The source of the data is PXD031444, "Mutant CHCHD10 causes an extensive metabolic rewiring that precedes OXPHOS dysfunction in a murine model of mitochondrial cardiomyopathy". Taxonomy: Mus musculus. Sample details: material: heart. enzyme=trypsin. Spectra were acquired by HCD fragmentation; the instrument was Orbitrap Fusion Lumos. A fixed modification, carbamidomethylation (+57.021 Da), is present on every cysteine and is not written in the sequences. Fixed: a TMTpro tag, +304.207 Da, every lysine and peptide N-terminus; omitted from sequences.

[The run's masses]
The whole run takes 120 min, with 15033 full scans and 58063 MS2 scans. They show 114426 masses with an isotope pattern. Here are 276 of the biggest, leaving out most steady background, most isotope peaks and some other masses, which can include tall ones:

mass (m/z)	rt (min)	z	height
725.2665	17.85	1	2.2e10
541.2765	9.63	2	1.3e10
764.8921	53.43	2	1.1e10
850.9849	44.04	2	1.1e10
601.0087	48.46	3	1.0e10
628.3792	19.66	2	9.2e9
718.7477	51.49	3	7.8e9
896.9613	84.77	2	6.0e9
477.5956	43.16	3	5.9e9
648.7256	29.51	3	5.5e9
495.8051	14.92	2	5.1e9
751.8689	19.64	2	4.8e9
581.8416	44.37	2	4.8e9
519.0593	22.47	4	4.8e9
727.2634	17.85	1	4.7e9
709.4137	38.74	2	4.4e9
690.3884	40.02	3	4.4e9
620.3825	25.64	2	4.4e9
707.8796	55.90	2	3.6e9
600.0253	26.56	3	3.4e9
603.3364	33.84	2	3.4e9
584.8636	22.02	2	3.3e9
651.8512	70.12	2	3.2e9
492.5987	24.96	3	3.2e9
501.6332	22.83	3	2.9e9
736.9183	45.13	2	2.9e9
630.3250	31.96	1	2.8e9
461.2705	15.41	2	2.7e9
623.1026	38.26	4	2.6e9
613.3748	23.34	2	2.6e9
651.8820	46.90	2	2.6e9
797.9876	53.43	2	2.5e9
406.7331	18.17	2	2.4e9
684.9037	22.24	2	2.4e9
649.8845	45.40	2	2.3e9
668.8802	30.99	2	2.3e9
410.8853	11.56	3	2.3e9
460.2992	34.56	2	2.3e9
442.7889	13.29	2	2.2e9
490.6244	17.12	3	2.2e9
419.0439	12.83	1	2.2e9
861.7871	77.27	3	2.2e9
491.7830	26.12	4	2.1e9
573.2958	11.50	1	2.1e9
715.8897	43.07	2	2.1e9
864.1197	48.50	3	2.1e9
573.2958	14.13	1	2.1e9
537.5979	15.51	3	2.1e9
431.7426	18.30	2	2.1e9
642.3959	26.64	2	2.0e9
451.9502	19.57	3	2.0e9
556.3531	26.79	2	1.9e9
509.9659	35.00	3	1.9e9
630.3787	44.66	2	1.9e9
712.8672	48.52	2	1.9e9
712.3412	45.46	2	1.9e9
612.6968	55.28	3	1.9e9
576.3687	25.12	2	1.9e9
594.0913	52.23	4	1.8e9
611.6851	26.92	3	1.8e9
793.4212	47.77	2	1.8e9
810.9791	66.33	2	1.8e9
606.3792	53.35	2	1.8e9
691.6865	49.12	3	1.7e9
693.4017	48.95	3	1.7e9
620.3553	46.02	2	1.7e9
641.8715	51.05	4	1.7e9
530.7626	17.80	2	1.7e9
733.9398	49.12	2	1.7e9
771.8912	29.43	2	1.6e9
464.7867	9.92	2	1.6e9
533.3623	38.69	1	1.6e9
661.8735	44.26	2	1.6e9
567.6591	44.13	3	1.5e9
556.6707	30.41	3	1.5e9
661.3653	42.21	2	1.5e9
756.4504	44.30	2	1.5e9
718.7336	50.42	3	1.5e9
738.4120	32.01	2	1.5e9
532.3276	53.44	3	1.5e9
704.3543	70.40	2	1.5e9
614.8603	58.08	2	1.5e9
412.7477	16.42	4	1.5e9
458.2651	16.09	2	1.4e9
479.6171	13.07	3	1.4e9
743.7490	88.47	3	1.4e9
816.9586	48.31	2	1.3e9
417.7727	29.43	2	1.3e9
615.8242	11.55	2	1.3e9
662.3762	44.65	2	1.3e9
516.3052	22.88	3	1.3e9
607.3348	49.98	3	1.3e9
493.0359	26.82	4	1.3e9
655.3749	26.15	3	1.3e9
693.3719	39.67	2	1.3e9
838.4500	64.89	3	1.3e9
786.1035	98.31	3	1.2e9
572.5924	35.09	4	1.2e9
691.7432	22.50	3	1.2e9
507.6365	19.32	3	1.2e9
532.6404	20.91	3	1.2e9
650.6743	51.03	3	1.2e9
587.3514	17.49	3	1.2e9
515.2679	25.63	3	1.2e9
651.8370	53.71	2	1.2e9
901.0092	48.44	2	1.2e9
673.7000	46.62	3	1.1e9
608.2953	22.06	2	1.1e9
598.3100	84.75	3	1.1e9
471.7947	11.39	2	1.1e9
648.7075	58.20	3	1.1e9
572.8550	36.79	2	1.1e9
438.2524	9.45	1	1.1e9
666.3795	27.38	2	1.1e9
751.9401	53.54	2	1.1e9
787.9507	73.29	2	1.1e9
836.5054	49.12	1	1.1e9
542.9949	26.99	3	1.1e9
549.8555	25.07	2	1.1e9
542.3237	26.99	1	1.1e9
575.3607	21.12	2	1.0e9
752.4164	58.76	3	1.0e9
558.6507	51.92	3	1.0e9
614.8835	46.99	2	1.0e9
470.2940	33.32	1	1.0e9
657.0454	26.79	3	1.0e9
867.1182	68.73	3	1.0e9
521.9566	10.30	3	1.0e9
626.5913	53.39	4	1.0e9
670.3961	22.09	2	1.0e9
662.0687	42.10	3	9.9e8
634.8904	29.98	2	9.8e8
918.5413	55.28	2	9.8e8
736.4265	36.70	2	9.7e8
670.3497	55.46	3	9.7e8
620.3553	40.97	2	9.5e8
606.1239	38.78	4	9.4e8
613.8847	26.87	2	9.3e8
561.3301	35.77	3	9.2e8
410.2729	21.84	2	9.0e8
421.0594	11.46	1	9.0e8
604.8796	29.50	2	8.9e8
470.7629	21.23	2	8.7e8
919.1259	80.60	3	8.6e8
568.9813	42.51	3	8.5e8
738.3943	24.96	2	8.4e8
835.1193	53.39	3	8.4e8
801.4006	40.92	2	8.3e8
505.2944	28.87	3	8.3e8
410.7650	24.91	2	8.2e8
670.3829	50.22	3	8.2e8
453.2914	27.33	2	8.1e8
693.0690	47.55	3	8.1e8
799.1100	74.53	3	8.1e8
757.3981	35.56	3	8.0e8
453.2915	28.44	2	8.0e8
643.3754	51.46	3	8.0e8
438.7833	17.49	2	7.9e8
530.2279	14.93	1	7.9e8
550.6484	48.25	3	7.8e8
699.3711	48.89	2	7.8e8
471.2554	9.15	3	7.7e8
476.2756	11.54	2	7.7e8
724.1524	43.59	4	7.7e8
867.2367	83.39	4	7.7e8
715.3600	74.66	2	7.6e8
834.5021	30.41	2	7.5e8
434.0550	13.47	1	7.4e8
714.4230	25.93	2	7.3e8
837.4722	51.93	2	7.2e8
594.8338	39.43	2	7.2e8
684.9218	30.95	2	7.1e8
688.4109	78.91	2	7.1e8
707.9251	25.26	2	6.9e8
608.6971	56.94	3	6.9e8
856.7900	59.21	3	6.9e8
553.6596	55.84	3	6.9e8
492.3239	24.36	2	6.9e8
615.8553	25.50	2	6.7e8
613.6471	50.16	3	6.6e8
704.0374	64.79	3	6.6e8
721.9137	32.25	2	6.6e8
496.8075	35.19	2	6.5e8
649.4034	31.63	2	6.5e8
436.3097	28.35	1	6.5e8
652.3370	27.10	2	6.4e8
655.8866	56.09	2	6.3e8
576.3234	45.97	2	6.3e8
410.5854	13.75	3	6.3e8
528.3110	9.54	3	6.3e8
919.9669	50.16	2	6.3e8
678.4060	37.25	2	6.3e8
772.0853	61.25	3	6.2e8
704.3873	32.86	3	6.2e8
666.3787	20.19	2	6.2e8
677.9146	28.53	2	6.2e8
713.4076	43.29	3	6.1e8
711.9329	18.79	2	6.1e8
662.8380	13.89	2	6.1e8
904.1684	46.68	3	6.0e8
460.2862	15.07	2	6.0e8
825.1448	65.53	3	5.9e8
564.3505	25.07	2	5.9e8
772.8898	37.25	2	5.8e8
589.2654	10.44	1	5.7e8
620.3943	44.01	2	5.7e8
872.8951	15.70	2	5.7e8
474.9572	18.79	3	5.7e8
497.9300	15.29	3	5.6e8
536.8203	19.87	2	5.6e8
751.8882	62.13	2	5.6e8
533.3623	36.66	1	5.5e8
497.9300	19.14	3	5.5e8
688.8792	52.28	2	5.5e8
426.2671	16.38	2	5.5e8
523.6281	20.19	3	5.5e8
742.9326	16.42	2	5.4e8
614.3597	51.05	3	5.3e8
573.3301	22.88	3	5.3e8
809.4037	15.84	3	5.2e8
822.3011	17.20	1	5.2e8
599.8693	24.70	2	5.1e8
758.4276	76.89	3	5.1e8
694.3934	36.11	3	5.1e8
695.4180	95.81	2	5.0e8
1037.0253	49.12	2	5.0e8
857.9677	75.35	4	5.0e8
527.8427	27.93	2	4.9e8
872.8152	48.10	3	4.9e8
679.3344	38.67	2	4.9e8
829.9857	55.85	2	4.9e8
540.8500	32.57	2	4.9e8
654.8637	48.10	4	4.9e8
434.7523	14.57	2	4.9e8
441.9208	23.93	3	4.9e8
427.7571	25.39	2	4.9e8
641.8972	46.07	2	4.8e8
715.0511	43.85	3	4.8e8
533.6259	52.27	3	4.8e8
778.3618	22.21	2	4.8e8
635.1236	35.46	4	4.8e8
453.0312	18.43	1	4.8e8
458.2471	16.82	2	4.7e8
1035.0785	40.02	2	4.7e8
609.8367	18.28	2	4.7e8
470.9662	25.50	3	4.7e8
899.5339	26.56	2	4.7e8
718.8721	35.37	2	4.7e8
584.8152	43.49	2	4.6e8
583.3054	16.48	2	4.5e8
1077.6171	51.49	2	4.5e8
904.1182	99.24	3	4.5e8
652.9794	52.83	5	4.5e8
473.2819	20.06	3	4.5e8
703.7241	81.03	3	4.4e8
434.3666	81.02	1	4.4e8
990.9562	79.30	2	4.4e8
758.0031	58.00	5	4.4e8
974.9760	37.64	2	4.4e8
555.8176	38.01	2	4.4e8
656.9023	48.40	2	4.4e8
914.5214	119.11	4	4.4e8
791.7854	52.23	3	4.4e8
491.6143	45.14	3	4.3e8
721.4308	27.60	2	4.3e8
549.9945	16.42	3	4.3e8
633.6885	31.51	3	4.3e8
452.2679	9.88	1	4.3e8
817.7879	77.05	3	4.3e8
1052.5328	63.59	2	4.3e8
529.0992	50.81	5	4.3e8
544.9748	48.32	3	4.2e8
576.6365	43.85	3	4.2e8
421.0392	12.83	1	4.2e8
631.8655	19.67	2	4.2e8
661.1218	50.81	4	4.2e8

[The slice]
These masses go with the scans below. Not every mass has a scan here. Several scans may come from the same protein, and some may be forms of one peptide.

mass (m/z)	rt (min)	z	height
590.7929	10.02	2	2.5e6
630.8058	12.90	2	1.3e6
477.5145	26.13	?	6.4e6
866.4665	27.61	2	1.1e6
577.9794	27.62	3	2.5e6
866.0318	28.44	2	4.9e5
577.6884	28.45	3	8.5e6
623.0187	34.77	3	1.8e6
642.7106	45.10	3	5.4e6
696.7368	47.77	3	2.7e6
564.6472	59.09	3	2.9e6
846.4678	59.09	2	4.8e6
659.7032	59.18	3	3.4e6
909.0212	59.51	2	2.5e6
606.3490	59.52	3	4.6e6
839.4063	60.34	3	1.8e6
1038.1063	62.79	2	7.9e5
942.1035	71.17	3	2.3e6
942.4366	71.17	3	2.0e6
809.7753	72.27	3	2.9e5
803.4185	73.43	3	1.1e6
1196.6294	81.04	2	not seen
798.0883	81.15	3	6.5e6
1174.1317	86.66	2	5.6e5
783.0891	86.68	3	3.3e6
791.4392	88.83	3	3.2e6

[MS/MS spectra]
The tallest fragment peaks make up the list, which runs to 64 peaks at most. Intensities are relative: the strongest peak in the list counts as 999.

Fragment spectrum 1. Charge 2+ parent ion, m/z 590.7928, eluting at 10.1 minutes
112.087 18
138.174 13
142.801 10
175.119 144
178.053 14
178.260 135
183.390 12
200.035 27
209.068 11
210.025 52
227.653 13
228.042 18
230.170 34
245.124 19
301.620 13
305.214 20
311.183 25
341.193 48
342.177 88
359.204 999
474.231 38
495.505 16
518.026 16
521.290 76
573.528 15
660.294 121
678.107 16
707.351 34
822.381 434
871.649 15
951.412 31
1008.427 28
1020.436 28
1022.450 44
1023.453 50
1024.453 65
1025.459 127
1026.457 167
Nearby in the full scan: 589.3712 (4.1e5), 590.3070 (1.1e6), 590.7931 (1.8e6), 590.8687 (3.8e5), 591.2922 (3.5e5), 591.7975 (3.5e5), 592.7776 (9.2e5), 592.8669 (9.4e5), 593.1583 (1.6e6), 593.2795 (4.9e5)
Peak identities: 175.119 -> y1 | 359.204 -> y3 | 474.231 -> y4 | 660.294 -> y6 | 521.290 -> b2 | 707.351 -> b4 | 822.381 -> b5 | 245.124 -> y2-17 | 341.193 -> y3-18 | 342.177 -> y3-17 | 112.087 -> imm. R-17 | 305.214 -> whole tag
Match: TDGEDPSR 0.98

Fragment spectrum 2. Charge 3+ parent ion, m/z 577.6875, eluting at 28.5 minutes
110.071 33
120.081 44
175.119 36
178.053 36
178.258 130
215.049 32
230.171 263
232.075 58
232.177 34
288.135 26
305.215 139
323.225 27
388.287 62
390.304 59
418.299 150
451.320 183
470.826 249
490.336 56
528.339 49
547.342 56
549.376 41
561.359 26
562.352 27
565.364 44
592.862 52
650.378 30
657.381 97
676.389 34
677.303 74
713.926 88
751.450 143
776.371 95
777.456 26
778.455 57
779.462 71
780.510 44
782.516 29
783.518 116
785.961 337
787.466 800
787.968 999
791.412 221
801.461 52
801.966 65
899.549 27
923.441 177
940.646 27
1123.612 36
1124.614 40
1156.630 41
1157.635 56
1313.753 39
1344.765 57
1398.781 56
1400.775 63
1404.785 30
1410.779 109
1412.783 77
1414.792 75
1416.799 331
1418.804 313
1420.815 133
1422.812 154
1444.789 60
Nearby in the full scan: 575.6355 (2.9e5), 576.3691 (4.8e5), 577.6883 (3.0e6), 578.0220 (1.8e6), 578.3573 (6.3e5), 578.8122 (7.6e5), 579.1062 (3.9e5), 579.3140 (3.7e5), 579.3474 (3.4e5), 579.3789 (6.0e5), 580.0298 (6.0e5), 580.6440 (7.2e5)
Peak identities: 451.320 -> y1 | 940.646 -> y3 | 470.826 -> y3^2 | 528.339 -> y4^2 | 592.862 -> y5^2 | 1313.753 -> y6 | 657.381 -> y6^2 | 418.299 -> b1 | 547.342 -> b2 | 676.389 -> b3 | 791.412 -> b4 | 390.304 -> a1 | 305.215 -> whole tag
Match: IEEDGKK 0.98

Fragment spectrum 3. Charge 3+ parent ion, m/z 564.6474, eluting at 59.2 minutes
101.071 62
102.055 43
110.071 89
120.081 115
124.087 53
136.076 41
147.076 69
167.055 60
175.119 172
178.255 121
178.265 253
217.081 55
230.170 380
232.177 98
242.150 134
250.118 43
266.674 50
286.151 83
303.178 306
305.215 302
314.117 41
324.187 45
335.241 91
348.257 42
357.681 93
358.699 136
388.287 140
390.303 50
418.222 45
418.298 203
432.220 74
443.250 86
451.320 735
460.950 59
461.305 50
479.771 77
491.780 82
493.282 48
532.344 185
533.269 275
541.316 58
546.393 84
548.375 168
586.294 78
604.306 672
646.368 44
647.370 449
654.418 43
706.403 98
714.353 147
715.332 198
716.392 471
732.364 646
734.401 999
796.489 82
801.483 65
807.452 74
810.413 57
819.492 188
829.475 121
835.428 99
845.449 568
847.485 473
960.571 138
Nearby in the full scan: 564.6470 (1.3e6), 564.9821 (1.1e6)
Peak identities: 175.119 -> y1 | 303.178 -> y2 | 432.220 -> y3 | 533.269 -> y4 | 604.306 -> y5 | 732.364 -> y6 | 845.449 -> y7 | 479.771 -> y8^2 | 418.298 -> b1 | 532.344 -> b2 | 647.370 -> b3 | 734.401 -> b4 | 847.485 -> b5 | 960.571 -> b6 | 286.151 -> y2-17 | 586.294 -> y5-18 | 714.353 -> y6-18 | 715.332 -> y6-17 | 357.681 -> y6-18^2 | 716.392 -> b4-18 | 829.475 -> b5-18 | 390.303 -> a1 | 706.403 -> a4 | 819.492 -> a5 | 242.150 -> int(LQ) | 101.071 -> imm. Q | 102.055 -> imm. E | 305.215 -> whole tag
Match: LNDSILQATEQR 0.99

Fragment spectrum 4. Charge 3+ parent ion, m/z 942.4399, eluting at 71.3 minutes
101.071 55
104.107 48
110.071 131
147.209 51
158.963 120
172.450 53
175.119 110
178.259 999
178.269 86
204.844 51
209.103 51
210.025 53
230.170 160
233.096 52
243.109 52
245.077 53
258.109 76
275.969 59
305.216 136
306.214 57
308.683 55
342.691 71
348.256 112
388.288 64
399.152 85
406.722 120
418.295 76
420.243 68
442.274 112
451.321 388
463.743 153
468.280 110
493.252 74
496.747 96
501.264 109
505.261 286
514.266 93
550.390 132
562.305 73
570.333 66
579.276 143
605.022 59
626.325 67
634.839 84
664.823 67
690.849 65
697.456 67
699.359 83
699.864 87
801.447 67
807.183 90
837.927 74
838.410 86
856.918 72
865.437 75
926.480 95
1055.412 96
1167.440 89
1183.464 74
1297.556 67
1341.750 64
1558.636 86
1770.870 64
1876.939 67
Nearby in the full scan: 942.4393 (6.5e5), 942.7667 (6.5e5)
Peak identities: 175.119 -> y1 | 579.276 -> y4 | 1055.412 -> y8 | 1183.464 -> y9 | 442.274 -> b1 | 570.333 -> b2 | 342.691 -> b3^2 | 406.722 -> b4^2 | 926.480 -> b5 | 463.743 -> b5^2 | 514.266 -> b6^2 | 634.839 -> b8^2 | 699.359 -> b9^2 | 505.261 -> b6-18^2 | 626.325 -> b8-17^2 | 690.849 -> b9-17^2 | 101.071 -> imm. Q | 110.071 -> imm. H | 305.216 -> whole tag | 699.864 -> b9^2 M+1
Match: HQNQNTIQEMLQNCSDCLMR at M+1 0.98

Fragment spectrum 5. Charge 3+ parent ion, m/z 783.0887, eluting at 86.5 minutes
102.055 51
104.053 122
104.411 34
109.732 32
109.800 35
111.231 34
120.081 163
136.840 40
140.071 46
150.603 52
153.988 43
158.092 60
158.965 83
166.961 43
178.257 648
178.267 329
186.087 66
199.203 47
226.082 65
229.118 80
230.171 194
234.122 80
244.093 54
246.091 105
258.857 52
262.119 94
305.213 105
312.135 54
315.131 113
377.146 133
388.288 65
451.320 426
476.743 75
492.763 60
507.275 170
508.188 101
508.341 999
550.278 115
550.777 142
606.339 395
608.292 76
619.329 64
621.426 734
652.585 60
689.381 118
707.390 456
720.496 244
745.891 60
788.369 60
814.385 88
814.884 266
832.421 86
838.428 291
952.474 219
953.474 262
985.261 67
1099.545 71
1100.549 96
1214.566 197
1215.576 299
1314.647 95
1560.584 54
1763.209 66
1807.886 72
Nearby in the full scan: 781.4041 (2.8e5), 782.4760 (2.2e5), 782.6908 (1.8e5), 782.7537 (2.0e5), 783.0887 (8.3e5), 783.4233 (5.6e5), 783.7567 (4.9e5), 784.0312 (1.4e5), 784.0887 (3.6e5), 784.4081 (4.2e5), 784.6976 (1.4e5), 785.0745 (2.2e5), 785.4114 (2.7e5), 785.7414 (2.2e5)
Peak identities: 451.320 -> y1 | 508.341 -> y2 | 621.426 -> y3 | 720.496 -> y4 | 507.275 -> b2 | 606.339 -> b3 | 707.390 -> b4 | 838.428 -> b5 | 952.474 -> b6 | 1099.545 -> b7 | 1214.566 -> b8 | 689.381 -> b4-18 | 158.092 -> int(NA-28) | 186.087 -> int(NA) | 226.082 -> int(EN-18) | 229.118 -> int(VE) | 234.122 -> int(NF-28) | 244.093 -> int(EN) | 246.091 -> int(MN) | 262.119 -> int(NF) | 315.131 -> int(ENA) | 377.146 -> int(NFD) | 508.188 -> int(MNFD) | 102.055 -> imm. E | 104.053 -> imm. M | 120.081 -> imm. F | 305.213 -> whole tag | 953.474 -> b6 M+1 | 1100.549 -> b7 M+1
Match: SDVTMNFDVENAVLGK 0.99

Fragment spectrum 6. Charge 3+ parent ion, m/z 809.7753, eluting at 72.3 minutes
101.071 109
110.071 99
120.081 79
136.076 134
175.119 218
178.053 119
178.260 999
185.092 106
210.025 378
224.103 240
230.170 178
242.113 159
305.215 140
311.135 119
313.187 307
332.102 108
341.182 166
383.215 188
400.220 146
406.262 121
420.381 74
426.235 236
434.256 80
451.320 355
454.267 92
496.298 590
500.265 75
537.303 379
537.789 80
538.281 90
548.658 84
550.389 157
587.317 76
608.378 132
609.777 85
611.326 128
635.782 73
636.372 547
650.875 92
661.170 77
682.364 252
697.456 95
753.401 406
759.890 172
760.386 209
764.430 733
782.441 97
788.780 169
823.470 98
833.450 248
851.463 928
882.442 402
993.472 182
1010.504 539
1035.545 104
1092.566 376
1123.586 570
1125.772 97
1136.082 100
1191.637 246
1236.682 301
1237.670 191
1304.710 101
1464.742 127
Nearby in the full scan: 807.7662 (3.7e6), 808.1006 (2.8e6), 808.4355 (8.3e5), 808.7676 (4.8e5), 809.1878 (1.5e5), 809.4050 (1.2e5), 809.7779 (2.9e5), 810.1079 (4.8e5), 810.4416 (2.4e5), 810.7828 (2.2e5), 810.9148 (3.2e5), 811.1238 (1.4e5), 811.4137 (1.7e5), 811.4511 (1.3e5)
Peak identities: 175.119 -> y1 | 383.215 -> y3 | 496.298 -> y4 | 611.326 -> y5 | 682.364 -> y6 | 753.401 -> y7 | 882.442 -> y8 | 1010.504 -> y9 | 1123.586 -> y10 | 406.262 -> b1 | 537.303 -> b2 | 636.372 -> b3 | 764.430 -> b4 | 851.463 -> b5 | 1035.545 -> b7 | 1092.566 -> b8 | 1191.637 -> b9 | 1304.710 -> b10 | 993.472 -> y9-17 | 833.450 -> b5-18 | 608.378 -> a3 | 823.470 -> a5 | 185.092 -> int(SP) | 224.103 -> int(PSG-18) | 242.113 -> int(PSG) | 341.182 -> int(PSGV) | 454.267 -> int(PSGVI) | 101.071 -> imm. Q | 110.071 -> imm. H | 305.215 -> whole tag
Match: TMVQSPSGVILQEAADIHAR 0.99

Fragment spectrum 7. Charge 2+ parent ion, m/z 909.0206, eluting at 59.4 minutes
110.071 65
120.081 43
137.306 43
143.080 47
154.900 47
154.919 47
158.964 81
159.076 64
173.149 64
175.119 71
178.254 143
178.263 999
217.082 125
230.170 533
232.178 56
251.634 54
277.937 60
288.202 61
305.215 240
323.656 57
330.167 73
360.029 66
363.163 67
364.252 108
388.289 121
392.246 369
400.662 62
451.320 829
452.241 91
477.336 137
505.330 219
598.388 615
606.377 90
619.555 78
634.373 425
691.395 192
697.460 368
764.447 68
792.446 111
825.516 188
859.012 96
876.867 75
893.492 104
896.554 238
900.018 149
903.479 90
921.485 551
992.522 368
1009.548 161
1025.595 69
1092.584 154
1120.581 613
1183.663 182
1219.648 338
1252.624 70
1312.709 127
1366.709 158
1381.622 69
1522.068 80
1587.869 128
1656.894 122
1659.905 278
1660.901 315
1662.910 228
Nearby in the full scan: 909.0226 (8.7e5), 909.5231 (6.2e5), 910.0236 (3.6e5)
Peak identities: 451.320 -> y1 | 598.388 -> y2 | 697.460 -> y3 | 825.516 -> y4 | 896.554 -> y5 | 1025.595 -> y6 | 1183.663 -> y8 | 1312.709 -> y9 | 392.246 -> b1 | 505.330 -> b2 | 634.373 -> b3 | 691.395 -> b4 | 792.446 -> b5 | 921.485 -> b6 | 992.522 -> b7 | 1120.581 -> b8 | 1219.648 -> b9 | 1366.709 -> b10 | 903.479 -> b6-18 | 364.252 -> a1 | 477.336 -> a2 | 606.377 -> a3 | 764.447 -> a5 | 893.492 -> a6 | 1092.584 -> a8 | 900.018 -> precursor-18^2 | 159.076 -> int(GT) | 120.081 -> imm. F | 305.215 -> whole tag
Match: SLEGTEAQVFK 0.99

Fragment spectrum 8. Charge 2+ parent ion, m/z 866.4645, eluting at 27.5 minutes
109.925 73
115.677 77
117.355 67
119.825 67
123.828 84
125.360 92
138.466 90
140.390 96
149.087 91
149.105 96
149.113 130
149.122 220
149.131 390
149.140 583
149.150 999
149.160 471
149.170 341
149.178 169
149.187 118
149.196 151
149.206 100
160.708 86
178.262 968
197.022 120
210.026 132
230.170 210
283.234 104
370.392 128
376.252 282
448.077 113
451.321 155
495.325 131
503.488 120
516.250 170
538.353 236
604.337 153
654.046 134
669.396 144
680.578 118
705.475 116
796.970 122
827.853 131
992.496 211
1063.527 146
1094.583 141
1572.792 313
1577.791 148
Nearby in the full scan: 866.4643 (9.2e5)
Peak identities: 451.321 -> y1 | 538.353 -> y2 | 669.396 -> y3 | 376.252 -> b1 | 604.337 -> b3 | 992.496 -> b7 | 1063.527 -> b8
Match: ANNSATEAMSK 0.90

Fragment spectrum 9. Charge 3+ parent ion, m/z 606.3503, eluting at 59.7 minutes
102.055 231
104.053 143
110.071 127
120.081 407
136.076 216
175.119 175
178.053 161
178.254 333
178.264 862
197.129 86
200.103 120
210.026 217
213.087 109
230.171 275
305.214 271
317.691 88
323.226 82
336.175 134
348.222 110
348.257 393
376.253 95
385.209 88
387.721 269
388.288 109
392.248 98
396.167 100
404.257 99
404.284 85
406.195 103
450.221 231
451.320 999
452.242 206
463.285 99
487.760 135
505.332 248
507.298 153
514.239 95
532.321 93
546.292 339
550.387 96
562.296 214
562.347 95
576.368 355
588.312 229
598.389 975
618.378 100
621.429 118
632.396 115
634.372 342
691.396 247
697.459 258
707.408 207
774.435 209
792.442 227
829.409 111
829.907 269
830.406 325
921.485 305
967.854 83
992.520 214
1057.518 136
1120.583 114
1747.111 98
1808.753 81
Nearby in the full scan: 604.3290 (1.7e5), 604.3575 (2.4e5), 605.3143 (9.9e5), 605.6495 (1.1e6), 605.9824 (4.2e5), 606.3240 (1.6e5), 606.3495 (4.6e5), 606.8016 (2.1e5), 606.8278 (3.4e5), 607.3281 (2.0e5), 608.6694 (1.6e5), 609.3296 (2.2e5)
Same neutral mass as scan 7, in a different charge state and at about the same time. Recurring here: that scan's b4, b5, b6, b7, b8, y1, y2 and y3.
Peak identities: 451.320 -> y1 | 598.389 -> y2 | 697.459 -> y3 | 392.248 -> b1 | 505.332 -> b2 | 634.372 -> b3 | 691.396 -> b4 | 792.442 -> b5 | 921.485 -> b6 | 992.520 -> b7 | 1120.583 -> b8 | 774.435 -> b5-18 | 102.055 -> imm. E | 120.081 -> imm. F | 305.214 -> whole tag
Match: SLEGTEAQVFK 0.99

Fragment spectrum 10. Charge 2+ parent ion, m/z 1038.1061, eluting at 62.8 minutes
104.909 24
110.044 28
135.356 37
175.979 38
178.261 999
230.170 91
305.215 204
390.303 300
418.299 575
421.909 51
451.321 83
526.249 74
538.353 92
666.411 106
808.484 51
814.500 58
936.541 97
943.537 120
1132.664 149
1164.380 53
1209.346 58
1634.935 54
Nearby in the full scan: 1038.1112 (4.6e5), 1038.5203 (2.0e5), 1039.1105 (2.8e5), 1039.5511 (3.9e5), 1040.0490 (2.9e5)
Peak identities: 451.321 -> y1 | 538.353 -> y2 | 666.411 -> y3 | 808.484 -> y5 | 936.541 -> y6 | 1132.664 -> y8 | 418.299 -> b1 | 814.500 -> b5 | 943.537 -> b6 | 390.303 -> a1 | 526.249 -> int(PGELE) | 305.215 -> whole tag
Match: LPGELEPVQAAQSK 0.99

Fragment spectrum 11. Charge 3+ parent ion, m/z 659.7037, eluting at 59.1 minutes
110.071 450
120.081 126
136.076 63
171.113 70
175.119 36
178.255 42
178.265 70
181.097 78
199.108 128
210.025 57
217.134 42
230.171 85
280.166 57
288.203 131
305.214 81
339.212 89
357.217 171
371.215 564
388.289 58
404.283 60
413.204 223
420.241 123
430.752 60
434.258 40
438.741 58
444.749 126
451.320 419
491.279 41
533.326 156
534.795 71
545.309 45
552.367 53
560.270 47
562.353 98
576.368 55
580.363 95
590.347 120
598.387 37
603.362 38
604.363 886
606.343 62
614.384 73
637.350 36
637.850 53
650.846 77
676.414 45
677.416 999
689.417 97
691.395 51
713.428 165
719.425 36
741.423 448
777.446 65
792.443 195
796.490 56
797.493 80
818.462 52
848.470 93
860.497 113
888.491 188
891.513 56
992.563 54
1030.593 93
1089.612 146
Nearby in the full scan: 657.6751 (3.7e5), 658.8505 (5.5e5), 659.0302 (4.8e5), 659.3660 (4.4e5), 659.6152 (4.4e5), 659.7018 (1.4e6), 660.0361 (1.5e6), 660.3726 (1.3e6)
Peak identities: 451.320 -> y1 | 580.363 -> y2 | 677.416 -> y3 | 339.212 -> y3^2 | 792.443 -> y4 | 891.513 -> y5 | 992.563 -> y6 | 1089.612 -> y7 | 545.309 -> y7^2 | 420.241 -> b1 | 533.326 -> b2 | 604.363 -> b3 | 741.423 -> b4 | 371.215 -> b4^2 | 888.491 -> b5 | 444.749 -> b5^2 | 650.846 -> b9^2 | 562.353 -> y2-18 | 534.795 -> b7-18^2 | 576.368 -> a3 | 713.428 -> a4 | 860.497 -> a5 | 171.113 -> int(PT-28) | 181.097 -> int(PT-18) | 199.108 -> int(PT) | 413.204 -> int(PTVD) | 110.071 -> imm. H | 120.081 -> imm. F | 305.214 -> whole tag
Match: DLAHFPTVDPEK 0.99

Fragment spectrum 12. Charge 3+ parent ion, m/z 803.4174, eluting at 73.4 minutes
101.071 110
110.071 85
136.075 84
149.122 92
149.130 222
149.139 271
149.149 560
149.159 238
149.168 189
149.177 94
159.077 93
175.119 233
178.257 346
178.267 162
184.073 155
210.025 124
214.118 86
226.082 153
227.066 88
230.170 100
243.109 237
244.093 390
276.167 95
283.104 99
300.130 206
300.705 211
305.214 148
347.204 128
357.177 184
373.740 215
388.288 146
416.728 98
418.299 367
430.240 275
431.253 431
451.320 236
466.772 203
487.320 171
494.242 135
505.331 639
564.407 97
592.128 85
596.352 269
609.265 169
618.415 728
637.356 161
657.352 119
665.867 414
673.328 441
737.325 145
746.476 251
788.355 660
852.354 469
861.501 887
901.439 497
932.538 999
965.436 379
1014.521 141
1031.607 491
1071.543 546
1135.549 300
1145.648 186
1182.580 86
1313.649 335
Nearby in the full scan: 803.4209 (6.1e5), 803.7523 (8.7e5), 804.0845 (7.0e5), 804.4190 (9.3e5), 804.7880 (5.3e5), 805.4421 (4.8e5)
Peak identities: 175.119 -> y1 | 276.167 -> y2 | 347.204 -> y3 | 494.242 -> y4 | 609.265 -> y5 | 737.325 -> y6 | 852.354 -> y7 | 965.436 -> y8 | 1135.549 -> y10 | 418.299 -> b1 | 505.331 -> b2 | 618.415 -> b3 | 746.476 -> b4 | 861.501 -> b5 | 932.538 -> b6 | 1031.607 -> b7 | 1145.648 -> b8 | 430.240 -> y4-64 | 673.328 -> y6-64 | 788.355 -> y7-64 | 901.439 -> y8-64 | 1014.521 -> y9-64 | 1071.543 -> y10-64 | 1313.649 -> y12-64 | 487.320 -> b2-18 | 300.130 -> int(NQG) | 357.177 -> int(LQD) | 101.071 -> imm. Q | 305.214 -> whole tag
Match: LSLQDAVNQGLIDQDM[+15.9949]ATR 0.99

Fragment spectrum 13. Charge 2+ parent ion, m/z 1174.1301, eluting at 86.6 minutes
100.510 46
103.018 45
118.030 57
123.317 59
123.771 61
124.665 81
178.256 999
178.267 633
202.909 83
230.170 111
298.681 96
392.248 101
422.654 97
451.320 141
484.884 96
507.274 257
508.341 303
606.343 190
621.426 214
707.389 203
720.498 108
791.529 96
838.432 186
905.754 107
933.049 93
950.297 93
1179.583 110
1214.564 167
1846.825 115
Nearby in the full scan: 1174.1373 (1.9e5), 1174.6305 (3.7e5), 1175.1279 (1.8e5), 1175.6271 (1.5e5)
Same neutral mass as scan 5, in a different charge state and at about the same time. Shared peaks include scan 5's b3, b4, b5, b8, y1, y2, y3 and y4.
Peak identities: 451.320 -> y1 | 508.341 -> y2 | 621.426 -> y3 | 720.498 -> y4 | 791.529 -> y5 | 392.248 -> b1 | 507.274 -> b2 | 606.343 -> b3 | 707.389 -> b4 | 838.432 -> b5 | 1214.564 -> b8
Match: SDVTMNFDVENAVLGK 0.99

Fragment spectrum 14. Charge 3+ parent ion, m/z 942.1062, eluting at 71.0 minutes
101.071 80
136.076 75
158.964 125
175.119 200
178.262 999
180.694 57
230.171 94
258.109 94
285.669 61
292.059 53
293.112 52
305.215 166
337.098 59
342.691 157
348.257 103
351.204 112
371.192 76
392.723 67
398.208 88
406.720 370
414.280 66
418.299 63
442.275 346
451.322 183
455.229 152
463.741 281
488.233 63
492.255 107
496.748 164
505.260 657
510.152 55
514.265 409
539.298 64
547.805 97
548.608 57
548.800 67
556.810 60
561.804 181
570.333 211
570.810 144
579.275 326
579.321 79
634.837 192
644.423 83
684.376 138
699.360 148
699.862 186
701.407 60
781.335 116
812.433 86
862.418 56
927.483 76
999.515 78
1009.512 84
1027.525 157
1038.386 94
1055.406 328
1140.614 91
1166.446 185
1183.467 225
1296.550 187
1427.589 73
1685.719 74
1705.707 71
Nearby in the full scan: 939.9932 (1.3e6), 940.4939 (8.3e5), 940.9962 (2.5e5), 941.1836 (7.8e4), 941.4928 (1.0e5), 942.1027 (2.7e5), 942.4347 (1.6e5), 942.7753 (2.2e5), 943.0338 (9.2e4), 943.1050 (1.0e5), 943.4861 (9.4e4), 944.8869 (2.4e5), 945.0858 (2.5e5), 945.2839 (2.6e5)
Peak identities: 175.119 -> y1 | 579.275 -> y4 | 781.335 -> y6 | 1055.406 -> y8 | 1183.467 -> y9 | 1296.550 -> y10 | 1427.589 -> y11 | 442.275 -> b1 | 570.333 -> b2 | 285.669 -> b2^2 | 684.376 -> b3 | 342.691 -> b3^2 | 812.433 -> b4 | 406.720 -> b4^2 | 463.741 -> b5^2 | 1027.525 -> b6 | 514.265 -> b6^2 | 1140.614 -> b7 | 570.810 -> b7^2 | 634.837 -> b8^2 | 699.360 -> b9^2 | 1038.386 -> y8-17 | 1166.446 -> y9-17 | 398.208 -> b4-17^2 | 455.229 -> b5-17^2 | 1009.512 -> b6-18 | 505.260 -> b6-18^2 | 561.804 -> b7-18^2 | 414.280 -> a1 | 258.109 -> int(QE) | 371.192 -> int(IQE) | 101.071 -> imm. Q | 305.215 -> whole tag | 699.862 -> b9^2 M+1
Match: HQNQNTIQEMLQNCSDCLMR 0.99

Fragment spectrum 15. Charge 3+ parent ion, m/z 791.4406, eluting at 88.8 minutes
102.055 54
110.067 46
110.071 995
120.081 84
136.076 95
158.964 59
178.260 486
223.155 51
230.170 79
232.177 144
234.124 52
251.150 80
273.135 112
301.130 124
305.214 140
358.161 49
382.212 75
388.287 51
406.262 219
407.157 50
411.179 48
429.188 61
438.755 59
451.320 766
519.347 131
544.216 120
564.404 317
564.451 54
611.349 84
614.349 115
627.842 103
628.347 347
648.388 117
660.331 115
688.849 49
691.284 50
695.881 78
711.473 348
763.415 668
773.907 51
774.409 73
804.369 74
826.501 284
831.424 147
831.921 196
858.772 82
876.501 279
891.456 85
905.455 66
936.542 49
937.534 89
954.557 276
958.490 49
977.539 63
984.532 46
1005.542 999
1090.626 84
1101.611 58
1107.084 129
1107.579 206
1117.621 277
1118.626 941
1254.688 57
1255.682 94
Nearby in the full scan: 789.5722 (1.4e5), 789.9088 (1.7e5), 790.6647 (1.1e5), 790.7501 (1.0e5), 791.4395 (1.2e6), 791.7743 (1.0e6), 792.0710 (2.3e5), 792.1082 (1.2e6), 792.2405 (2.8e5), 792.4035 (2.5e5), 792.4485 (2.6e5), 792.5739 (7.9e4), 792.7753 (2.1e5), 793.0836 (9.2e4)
Peak identities: 451.320 -> y1 | 564.404 -> y2 | 711.473 -> y3 | 826.501 -> y4 | 954.557 -> y5 | 1117.621 -> y6 | 1254.688 -> y7 | 627.842 -> y7^2 | 406.262 -> b1 | 519.347 -> b2 | 648.388 -> b3 | 763.415 -> b4 | 876.501 -> b5 | 1005.542 -> b6 | 1118.626 -> b7 | 1255.682 -> b8 | 628.347 -> b8^2 | 773.907 -> b10^2 | 831.424 -> b11^2 | 936.542 -> y5-18 | 937.534 -> y5-17 | 1090.626 -> a7 | 223.155 -> int(LH-28) | 251.150 -> int(LH) | 273.135 -> int(HY-28) | 301.130 -> int(HY) | 358.161 -> int(IED) | 407.157 -> int(YQD) | 429.188 -> int(HYQ) | 544.216 -> int(HYQD) | 102.055 -> imm. E | 110.071 -> imm. H | 120.081 -> imm. F | 136.076 -> imm. Y | 305.214 -> whole tag | 774.409 -> b10^2 M+1 | 831.921 -> b11^2 M+1
Match: TIEDLELHYQDFIK 0.99

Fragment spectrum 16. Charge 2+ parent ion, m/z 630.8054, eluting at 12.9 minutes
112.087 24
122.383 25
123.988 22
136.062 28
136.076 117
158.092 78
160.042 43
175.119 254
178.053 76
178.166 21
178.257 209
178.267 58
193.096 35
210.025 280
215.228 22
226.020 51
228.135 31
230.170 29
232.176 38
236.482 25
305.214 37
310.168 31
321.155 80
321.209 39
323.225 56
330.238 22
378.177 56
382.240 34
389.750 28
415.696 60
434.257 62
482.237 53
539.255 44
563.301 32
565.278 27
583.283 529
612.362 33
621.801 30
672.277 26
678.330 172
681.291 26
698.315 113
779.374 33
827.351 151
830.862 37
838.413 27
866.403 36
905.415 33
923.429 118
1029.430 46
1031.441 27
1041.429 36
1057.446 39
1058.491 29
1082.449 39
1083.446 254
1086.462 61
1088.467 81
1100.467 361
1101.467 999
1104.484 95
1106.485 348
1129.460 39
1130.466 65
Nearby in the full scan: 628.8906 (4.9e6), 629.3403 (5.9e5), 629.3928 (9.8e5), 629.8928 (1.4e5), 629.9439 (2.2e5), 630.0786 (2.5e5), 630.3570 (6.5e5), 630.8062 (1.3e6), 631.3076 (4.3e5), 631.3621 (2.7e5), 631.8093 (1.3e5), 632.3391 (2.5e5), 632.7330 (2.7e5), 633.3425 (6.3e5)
Peak identities: 175.119 -> y1 | 482.237 -> y4 | 583.283 -> y5 | 698.315 -> y6 | 827.351 -> y7 | 434.257 -> b1 | 563.301 -> b2 | 678.330 -> b3 | 779.374 -> b4 | 866.403 -> b5 | 923.429 -> b6 | 158.092 -> y1-17 | 321.155 -> y2-17 | 378.177 -> y3-17 | 565.278 -> y5-18 | 681.291 -> y6-17 | 905.415 -> b6-18 | 838.413 -> a5 | 621.801 -> precursor-18^2 | 112.087 -> imm. R-17 | 136.076 -> imm. Y | 305.214 -> whole tag
Match: EEDTSGYR 0.99

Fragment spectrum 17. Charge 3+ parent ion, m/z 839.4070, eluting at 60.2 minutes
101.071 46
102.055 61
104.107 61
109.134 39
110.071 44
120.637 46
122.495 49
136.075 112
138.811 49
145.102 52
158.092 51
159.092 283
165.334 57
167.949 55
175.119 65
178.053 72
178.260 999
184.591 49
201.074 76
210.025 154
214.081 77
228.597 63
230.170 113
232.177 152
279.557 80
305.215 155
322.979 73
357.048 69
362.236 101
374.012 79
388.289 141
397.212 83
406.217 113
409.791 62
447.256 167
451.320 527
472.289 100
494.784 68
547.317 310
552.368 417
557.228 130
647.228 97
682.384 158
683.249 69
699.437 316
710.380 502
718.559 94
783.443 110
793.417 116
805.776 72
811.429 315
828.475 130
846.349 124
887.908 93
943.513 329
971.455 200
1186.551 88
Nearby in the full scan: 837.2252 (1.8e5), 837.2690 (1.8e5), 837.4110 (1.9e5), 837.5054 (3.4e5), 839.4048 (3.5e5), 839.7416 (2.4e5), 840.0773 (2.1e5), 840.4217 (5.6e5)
Peak identities: 451.320 -> y1 | 552.368 -> y2 | 699.437 -> y3 | 828.475 -> y4 | 943.513 -> y5 | 362.236 -> b1 | 547.317 -> b4 | 710.380 -> b5 | 811.429 -> b6 | 971.455 -> b7 | 1186.551 -> b9 | 472.289 -> b3-18 | 793.417 -> b6-18 | 682.384 -> a5 | 101.071 -> imm. Q | 102.055 -> imm. E | 136.075 -> imm. Y | 159.092 -> imm. W | 305.215 -> whole tag
Match: GAGGYTCQSGSGWDEFTK 0.99

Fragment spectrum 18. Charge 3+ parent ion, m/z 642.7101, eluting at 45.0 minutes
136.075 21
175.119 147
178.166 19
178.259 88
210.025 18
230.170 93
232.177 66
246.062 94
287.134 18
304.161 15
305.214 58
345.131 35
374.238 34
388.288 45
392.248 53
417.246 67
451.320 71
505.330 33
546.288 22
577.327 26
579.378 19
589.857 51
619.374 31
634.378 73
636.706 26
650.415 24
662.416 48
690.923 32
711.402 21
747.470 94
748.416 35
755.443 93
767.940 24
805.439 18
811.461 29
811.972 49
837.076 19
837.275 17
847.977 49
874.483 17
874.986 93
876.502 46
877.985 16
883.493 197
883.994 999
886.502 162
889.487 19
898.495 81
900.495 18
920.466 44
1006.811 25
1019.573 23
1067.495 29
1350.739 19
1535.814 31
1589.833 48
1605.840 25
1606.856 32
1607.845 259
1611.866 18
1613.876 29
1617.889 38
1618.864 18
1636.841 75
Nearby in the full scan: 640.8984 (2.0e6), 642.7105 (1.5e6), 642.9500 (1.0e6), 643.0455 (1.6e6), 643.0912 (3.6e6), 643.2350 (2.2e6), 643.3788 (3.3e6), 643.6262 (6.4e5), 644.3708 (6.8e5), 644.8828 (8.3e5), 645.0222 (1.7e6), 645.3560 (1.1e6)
Peak identities: 175.119 -> y1 | 304.161 -> y2 | 417.246 -> y3 | 546.288 -> y4 | 589.857 -> y7^2 | 711.402 -> y9^2 | 767.940 -> y10^2 | 392.248 -> b1 | 505.330 -> b2 | 619.374 -> b3 | 748.416 -> b4 | 634.378 -> b6^2 | 690.923 -> b7^2 | 755.443 -> b8^2 | 876.502 -> b10^2 | 287.134 -> y2-17 | 636.706 -> precursor-18^3 | 305.214 -> whole tag
Match: SLNESKIEIER 0.99

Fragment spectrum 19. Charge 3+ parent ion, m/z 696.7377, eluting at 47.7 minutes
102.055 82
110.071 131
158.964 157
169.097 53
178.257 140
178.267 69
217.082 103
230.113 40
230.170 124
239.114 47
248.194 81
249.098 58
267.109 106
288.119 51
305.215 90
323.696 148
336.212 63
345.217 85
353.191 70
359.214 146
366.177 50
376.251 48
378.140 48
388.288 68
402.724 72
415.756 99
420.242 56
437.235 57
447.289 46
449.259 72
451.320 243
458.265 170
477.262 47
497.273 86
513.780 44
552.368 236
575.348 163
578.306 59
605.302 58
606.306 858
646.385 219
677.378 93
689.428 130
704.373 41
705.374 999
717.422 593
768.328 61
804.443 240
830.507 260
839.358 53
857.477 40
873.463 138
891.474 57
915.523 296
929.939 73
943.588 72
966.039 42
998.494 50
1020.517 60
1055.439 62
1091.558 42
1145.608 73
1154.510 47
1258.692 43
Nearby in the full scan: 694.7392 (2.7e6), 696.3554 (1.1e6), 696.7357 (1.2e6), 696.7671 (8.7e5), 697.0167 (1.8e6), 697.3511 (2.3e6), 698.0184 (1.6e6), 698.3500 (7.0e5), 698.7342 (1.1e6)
Peak identities: 451.320 -> y1 | 552.368 -> y2 | 689.428 -> y3 | 345.217 -> y3^2 | 915.523 -> y5 | 458.265 -> y5^2 | 1145.608 -> y7 | 1258.692 -> y8 | 376.251 -> b1 | 447.289 -> b2 | 575.348 -> b4 | 646.385 -> b5 | 717.422 -> b6 | 830.507 -> b7 | 943.588 -> b8 | 336.212 -> y3-18^2 | 449.259 -> y5-18^2 | 513.780 -> y6-18^2 | 102.055 -> imm. E | 110.071 -> imm. H | 305.215 -> whole tag
Match: AAGAAAIITEPEHTK 0.99

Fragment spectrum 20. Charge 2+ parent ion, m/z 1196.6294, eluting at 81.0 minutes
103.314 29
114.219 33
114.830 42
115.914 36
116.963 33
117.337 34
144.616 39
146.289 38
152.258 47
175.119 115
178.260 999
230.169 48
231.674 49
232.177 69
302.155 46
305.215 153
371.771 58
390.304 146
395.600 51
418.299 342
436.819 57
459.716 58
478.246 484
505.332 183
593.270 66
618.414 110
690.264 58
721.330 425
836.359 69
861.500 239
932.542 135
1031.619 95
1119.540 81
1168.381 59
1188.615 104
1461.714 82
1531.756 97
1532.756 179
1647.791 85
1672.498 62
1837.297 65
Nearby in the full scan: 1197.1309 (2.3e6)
Relative to scan 12, the neutral mass is about 15.99 Da lighter. The peaks in common include that scan's b1, b2, b3, b5, b6, b7 and y1. Shifted by that mass: scan 12's y4 to 478.246, y5 to 593.270, y6 to 721.330, y7 to 836.359, y10 to 1119.540.
Peak identities: 175.119 -> y1 | 478.246 -> y4 | 593.270 -> y5 | 721.330 -> y6 | 836.359 -> y7 | 1119.540 -> y10 | 1531.756 -> y14 | 418.299 -> b1 | 505.332 -> b2 | 618.414 -> b3 | 861.500 -> b5 | 932.542 -> b6 | 1031.619 -> b7 | 390.304 -> a1 | 305.215 -> whole tag | 1532.756 -> y14 M+1
Match: LSLQDAVNQGLIDQDMATR 0.99

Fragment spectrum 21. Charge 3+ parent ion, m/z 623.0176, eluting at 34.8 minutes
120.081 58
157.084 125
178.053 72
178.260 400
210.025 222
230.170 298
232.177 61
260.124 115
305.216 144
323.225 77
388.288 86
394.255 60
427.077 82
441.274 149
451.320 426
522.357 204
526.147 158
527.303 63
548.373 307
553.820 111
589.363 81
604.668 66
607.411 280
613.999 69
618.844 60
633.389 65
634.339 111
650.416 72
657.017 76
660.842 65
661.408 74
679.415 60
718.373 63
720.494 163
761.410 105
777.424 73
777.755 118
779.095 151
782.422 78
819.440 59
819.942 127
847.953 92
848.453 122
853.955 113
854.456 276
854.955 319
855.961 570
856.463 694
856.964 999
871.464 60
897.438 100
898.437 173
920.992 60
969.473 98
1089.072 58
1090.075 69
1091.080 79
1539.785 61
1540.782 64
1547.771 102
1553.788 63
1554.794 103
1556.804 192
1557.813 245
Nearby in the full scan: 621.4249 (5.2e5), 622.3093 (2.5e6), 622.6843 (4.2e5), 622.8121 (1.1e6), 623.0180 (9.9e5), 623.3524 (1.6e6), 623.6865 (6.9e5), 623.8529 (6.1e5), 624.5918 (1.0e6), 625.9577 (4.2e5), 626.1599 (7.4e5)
Peak identities: 451.320 -> y1 | 548.373 -> y2 | 679.415 -> y3 | 553.820 -> y7^2 | 589.363 -> b4 | 761.410 -> b6 | 305.216 -> whole tag
Match: GGGIGDRDGVMPK 0.90

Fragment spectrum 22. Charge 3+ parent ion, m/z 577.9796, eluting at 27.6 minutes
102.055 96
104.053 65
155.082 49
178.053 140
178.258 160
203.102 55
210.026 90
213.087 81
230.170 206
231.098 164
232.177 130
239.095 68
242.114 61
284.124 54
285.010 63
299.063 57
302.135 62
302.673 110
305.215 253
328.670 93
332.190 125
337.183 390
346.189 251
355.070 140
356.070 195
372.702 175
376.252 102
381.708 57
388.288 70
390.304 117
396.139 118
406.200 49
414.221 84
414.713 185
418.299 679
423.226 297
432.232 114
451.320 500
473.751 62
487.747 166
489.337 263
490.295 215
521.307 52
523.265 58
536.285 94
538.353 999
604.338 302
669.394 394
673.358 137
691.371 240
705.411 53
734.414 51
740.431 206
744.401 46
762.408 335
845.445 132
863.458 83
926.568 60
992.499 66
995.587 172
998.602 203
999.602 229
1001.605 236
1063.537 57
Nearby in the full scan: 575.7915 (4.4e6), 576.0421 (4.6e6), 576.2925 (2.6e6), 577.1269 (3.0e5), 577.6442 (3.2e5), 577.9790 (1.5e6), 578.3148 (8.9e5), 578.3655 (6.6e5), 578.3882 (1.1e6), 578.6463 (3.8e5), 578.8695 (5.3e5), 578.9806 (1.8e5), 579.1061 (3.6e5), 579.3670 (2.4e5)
The same neutral mass as scan 8, in a different charge state and at about the same time. Recurring here: that scan's b1, b3, b7, b8, y1, y2 and y3.
Peak identities: 451.320 -> y1 | 538.353 -> y2 | 669.394 -> y3 | 740.431 -> y4 | 376.252 -> b1 | 490.295 -> b2 | 604.338 -> b3 | 691.371 -> b4 | 762.408 -> b5 | 863.458 -> b6 | 992.499 -> b7 | 1063.537 -> b8 | 673.358 -> b4-18 | 744.401 -> b5-18 | 845.445 -> b6-18 | 734.414 -> a5 | 284.124 -> int(ATE-18) | 302.135 -> int(ATE) | 102.055 -> imm. E | 104.053 -> imm. M | 305.215 -> whole tag
Match: ANNSATEAMSK 0.99

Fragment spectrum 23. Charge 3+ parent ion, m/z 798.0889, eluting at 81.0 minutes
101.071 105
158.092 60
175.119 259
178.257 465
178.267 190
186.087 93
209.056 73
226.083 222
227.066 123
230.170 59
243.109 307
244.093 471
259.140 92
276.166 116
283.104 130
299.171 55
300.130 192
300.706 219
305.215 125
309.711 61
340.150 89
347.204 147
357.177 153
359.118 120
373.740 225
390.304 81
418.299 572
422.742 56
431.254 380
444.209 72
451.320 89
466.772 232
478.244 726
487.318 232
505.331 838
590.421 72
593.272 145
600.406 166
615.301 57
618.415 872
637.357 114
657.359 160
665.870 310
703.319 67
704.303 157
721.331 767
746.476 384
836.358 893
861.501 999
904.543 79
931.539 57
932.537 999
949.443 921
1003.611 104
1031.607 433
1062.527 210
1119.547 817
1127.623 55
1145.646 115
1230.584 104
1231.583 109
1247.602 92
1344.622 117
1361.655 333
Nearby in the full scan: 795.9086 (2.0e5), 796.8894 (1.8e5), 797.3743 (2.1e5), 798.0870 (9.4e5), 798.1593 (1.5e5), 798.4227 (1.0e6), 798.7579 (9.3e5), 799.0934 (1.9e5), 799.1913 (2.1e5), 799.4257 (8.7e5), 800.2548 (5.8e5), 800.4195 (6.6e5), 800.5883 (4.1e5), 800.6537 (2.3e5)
Same neutral mass as scan 20, in a different charge state and at about the same time. Recurring here: scan 20's b6, b7, y1, y4, y5, y6, y7 and y10.
Peak identities: 175.119 -> y1 | 276.166 -> y2 | 347.204 -> y3 | 478.244 -> y4 | 593.272 -> y5 | 721.331 -> y6 | 836.358 -> y7 | 949.443 -> y8 | 1062.527 -> y9 | 1119.547 -> y10 | 1247.602 -> y11 | 1361.655 -> y12 | 418.299 -> b1 | 505.331 -> b2 | 618.415 -> b3 | 746.476 -> b4 | 861.501 -> b5 | 932.537 -> b6 | 1031.607 -> b7 | 1145.646 -> b8 | 158.092 -> y1-17 | 259.140 -> y2-17 | 703.319 -> y6-18 | 704.303 -> y6-17 | 1230.584 -> y11-17 | 615.301 -> y11-18^2 | 1344.622 -> y12-17 | 487.318 -> b2-18 | 600.406 -> b3-18 | 390.304 -> a1 | 590.421 -> a3 | 904.543 -> a6 | 1003.611 -> a7 | 186.087 -> int(QG) | 243.109 -> int(NQ) | 244.093 -> int(QD) | 299.171 -> int(QGL) | 300.130 -> int(NQG) | 357.177 -> int(LQD) | 359.118 -> int(DQD) | 444.209 -> int(SLQD) | 101.071 -> imm. Q | 305.215 -> whole tag | 1231.583 -> y11-17 M+1
Match: LSLQDAVNQGLIDQDMATR 0.99

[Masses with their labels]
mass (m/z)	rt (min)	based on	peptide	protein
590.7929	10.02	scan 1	TDGEDPSR	Alas1
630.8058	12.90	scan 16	EEDTSGYR	Dsp
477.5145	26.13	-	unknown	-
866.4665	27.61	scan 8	ANNSATEAMSK	Dsp
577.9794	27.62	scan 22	ANNSATEAMSK	Dsp
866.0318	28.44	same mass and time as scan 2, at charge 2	IEEDGKK	Eif3g
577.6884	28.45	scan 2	IEEDGKK	Eif3g
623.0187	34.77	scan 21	GGGIGDRDGVMPK	Alas1
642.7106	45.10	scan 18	SLNESKIEIER	Dsp
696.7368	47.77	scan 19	AAGAAAIITEPEHTK	Rcc2
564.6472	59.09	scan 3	LNDSILQATEQR	Dsp
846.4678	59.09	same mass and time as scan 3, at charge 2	LNDSILQATEQR	Dsp
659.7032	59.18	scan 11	DLAHFPTVDPEK	Poglut2
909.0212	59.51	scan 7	SLEGTEAQVFK	Flii
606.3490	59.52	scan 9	SLEGTEAQVFK	Flii
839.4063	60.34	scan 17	GAGGYTCQSGSGWDEFTK	Dsp
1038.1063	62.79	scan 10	LPGELEPVQAAQSK	Eif3g
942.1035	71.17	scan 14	HQNQNTIQEMLQNCSDCLMR	Dsp
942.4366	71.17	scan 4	HQNQNTIQEMLQNCSDCLMR at M+1	Dsp
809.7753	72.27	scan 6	TMVQSPSGVILQEAADIHAR	Dsp
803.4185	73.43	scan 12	LSLQDAVNQGLIDQDM[+15.9949]ATR	Dsp
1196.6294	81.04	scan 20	LSLQDAVNQGLIDQDMATR	Dsp
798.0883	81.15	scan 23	LSLQDAVNQGLIDQDMATR	Dsp
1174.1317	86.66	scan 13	SDVTMNFDVENAVLGK	F13a1
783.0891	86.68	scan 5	SDVTMNFDVENAVLGK	F13a1
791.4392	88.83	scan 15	TIEDLELHYQDFIK	Dsp

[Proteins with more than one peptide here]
- Scans 1 and 21: 2 peptides of 5-aminolevulinate synthase, non-specific, mitochondrial (Alas1, Q8VC19). These scans cover residues 160-167 and 425-437 of its 642 residues.
- Scans 2 and 10: 2 peptides of Eukaryotic translation initiation factor 3 subunit G (Eif3g, Q9Z1D1). These scans cover residues 72-78 and 196-209 of its 320 residues.
- Scans 3, 4, 6, 8, 12, 14, 15, 16, 17, 18, 20, 22 and 23: 9 peptides of Desmoplakin (Dsp, E9Q557). These scans cover residues 77-96, 180-197, 591-604, 995-1014, 1268-1279, 1397-1404, 1529-1539, 1707-1717 and 2681-2699 of its 2883 residues.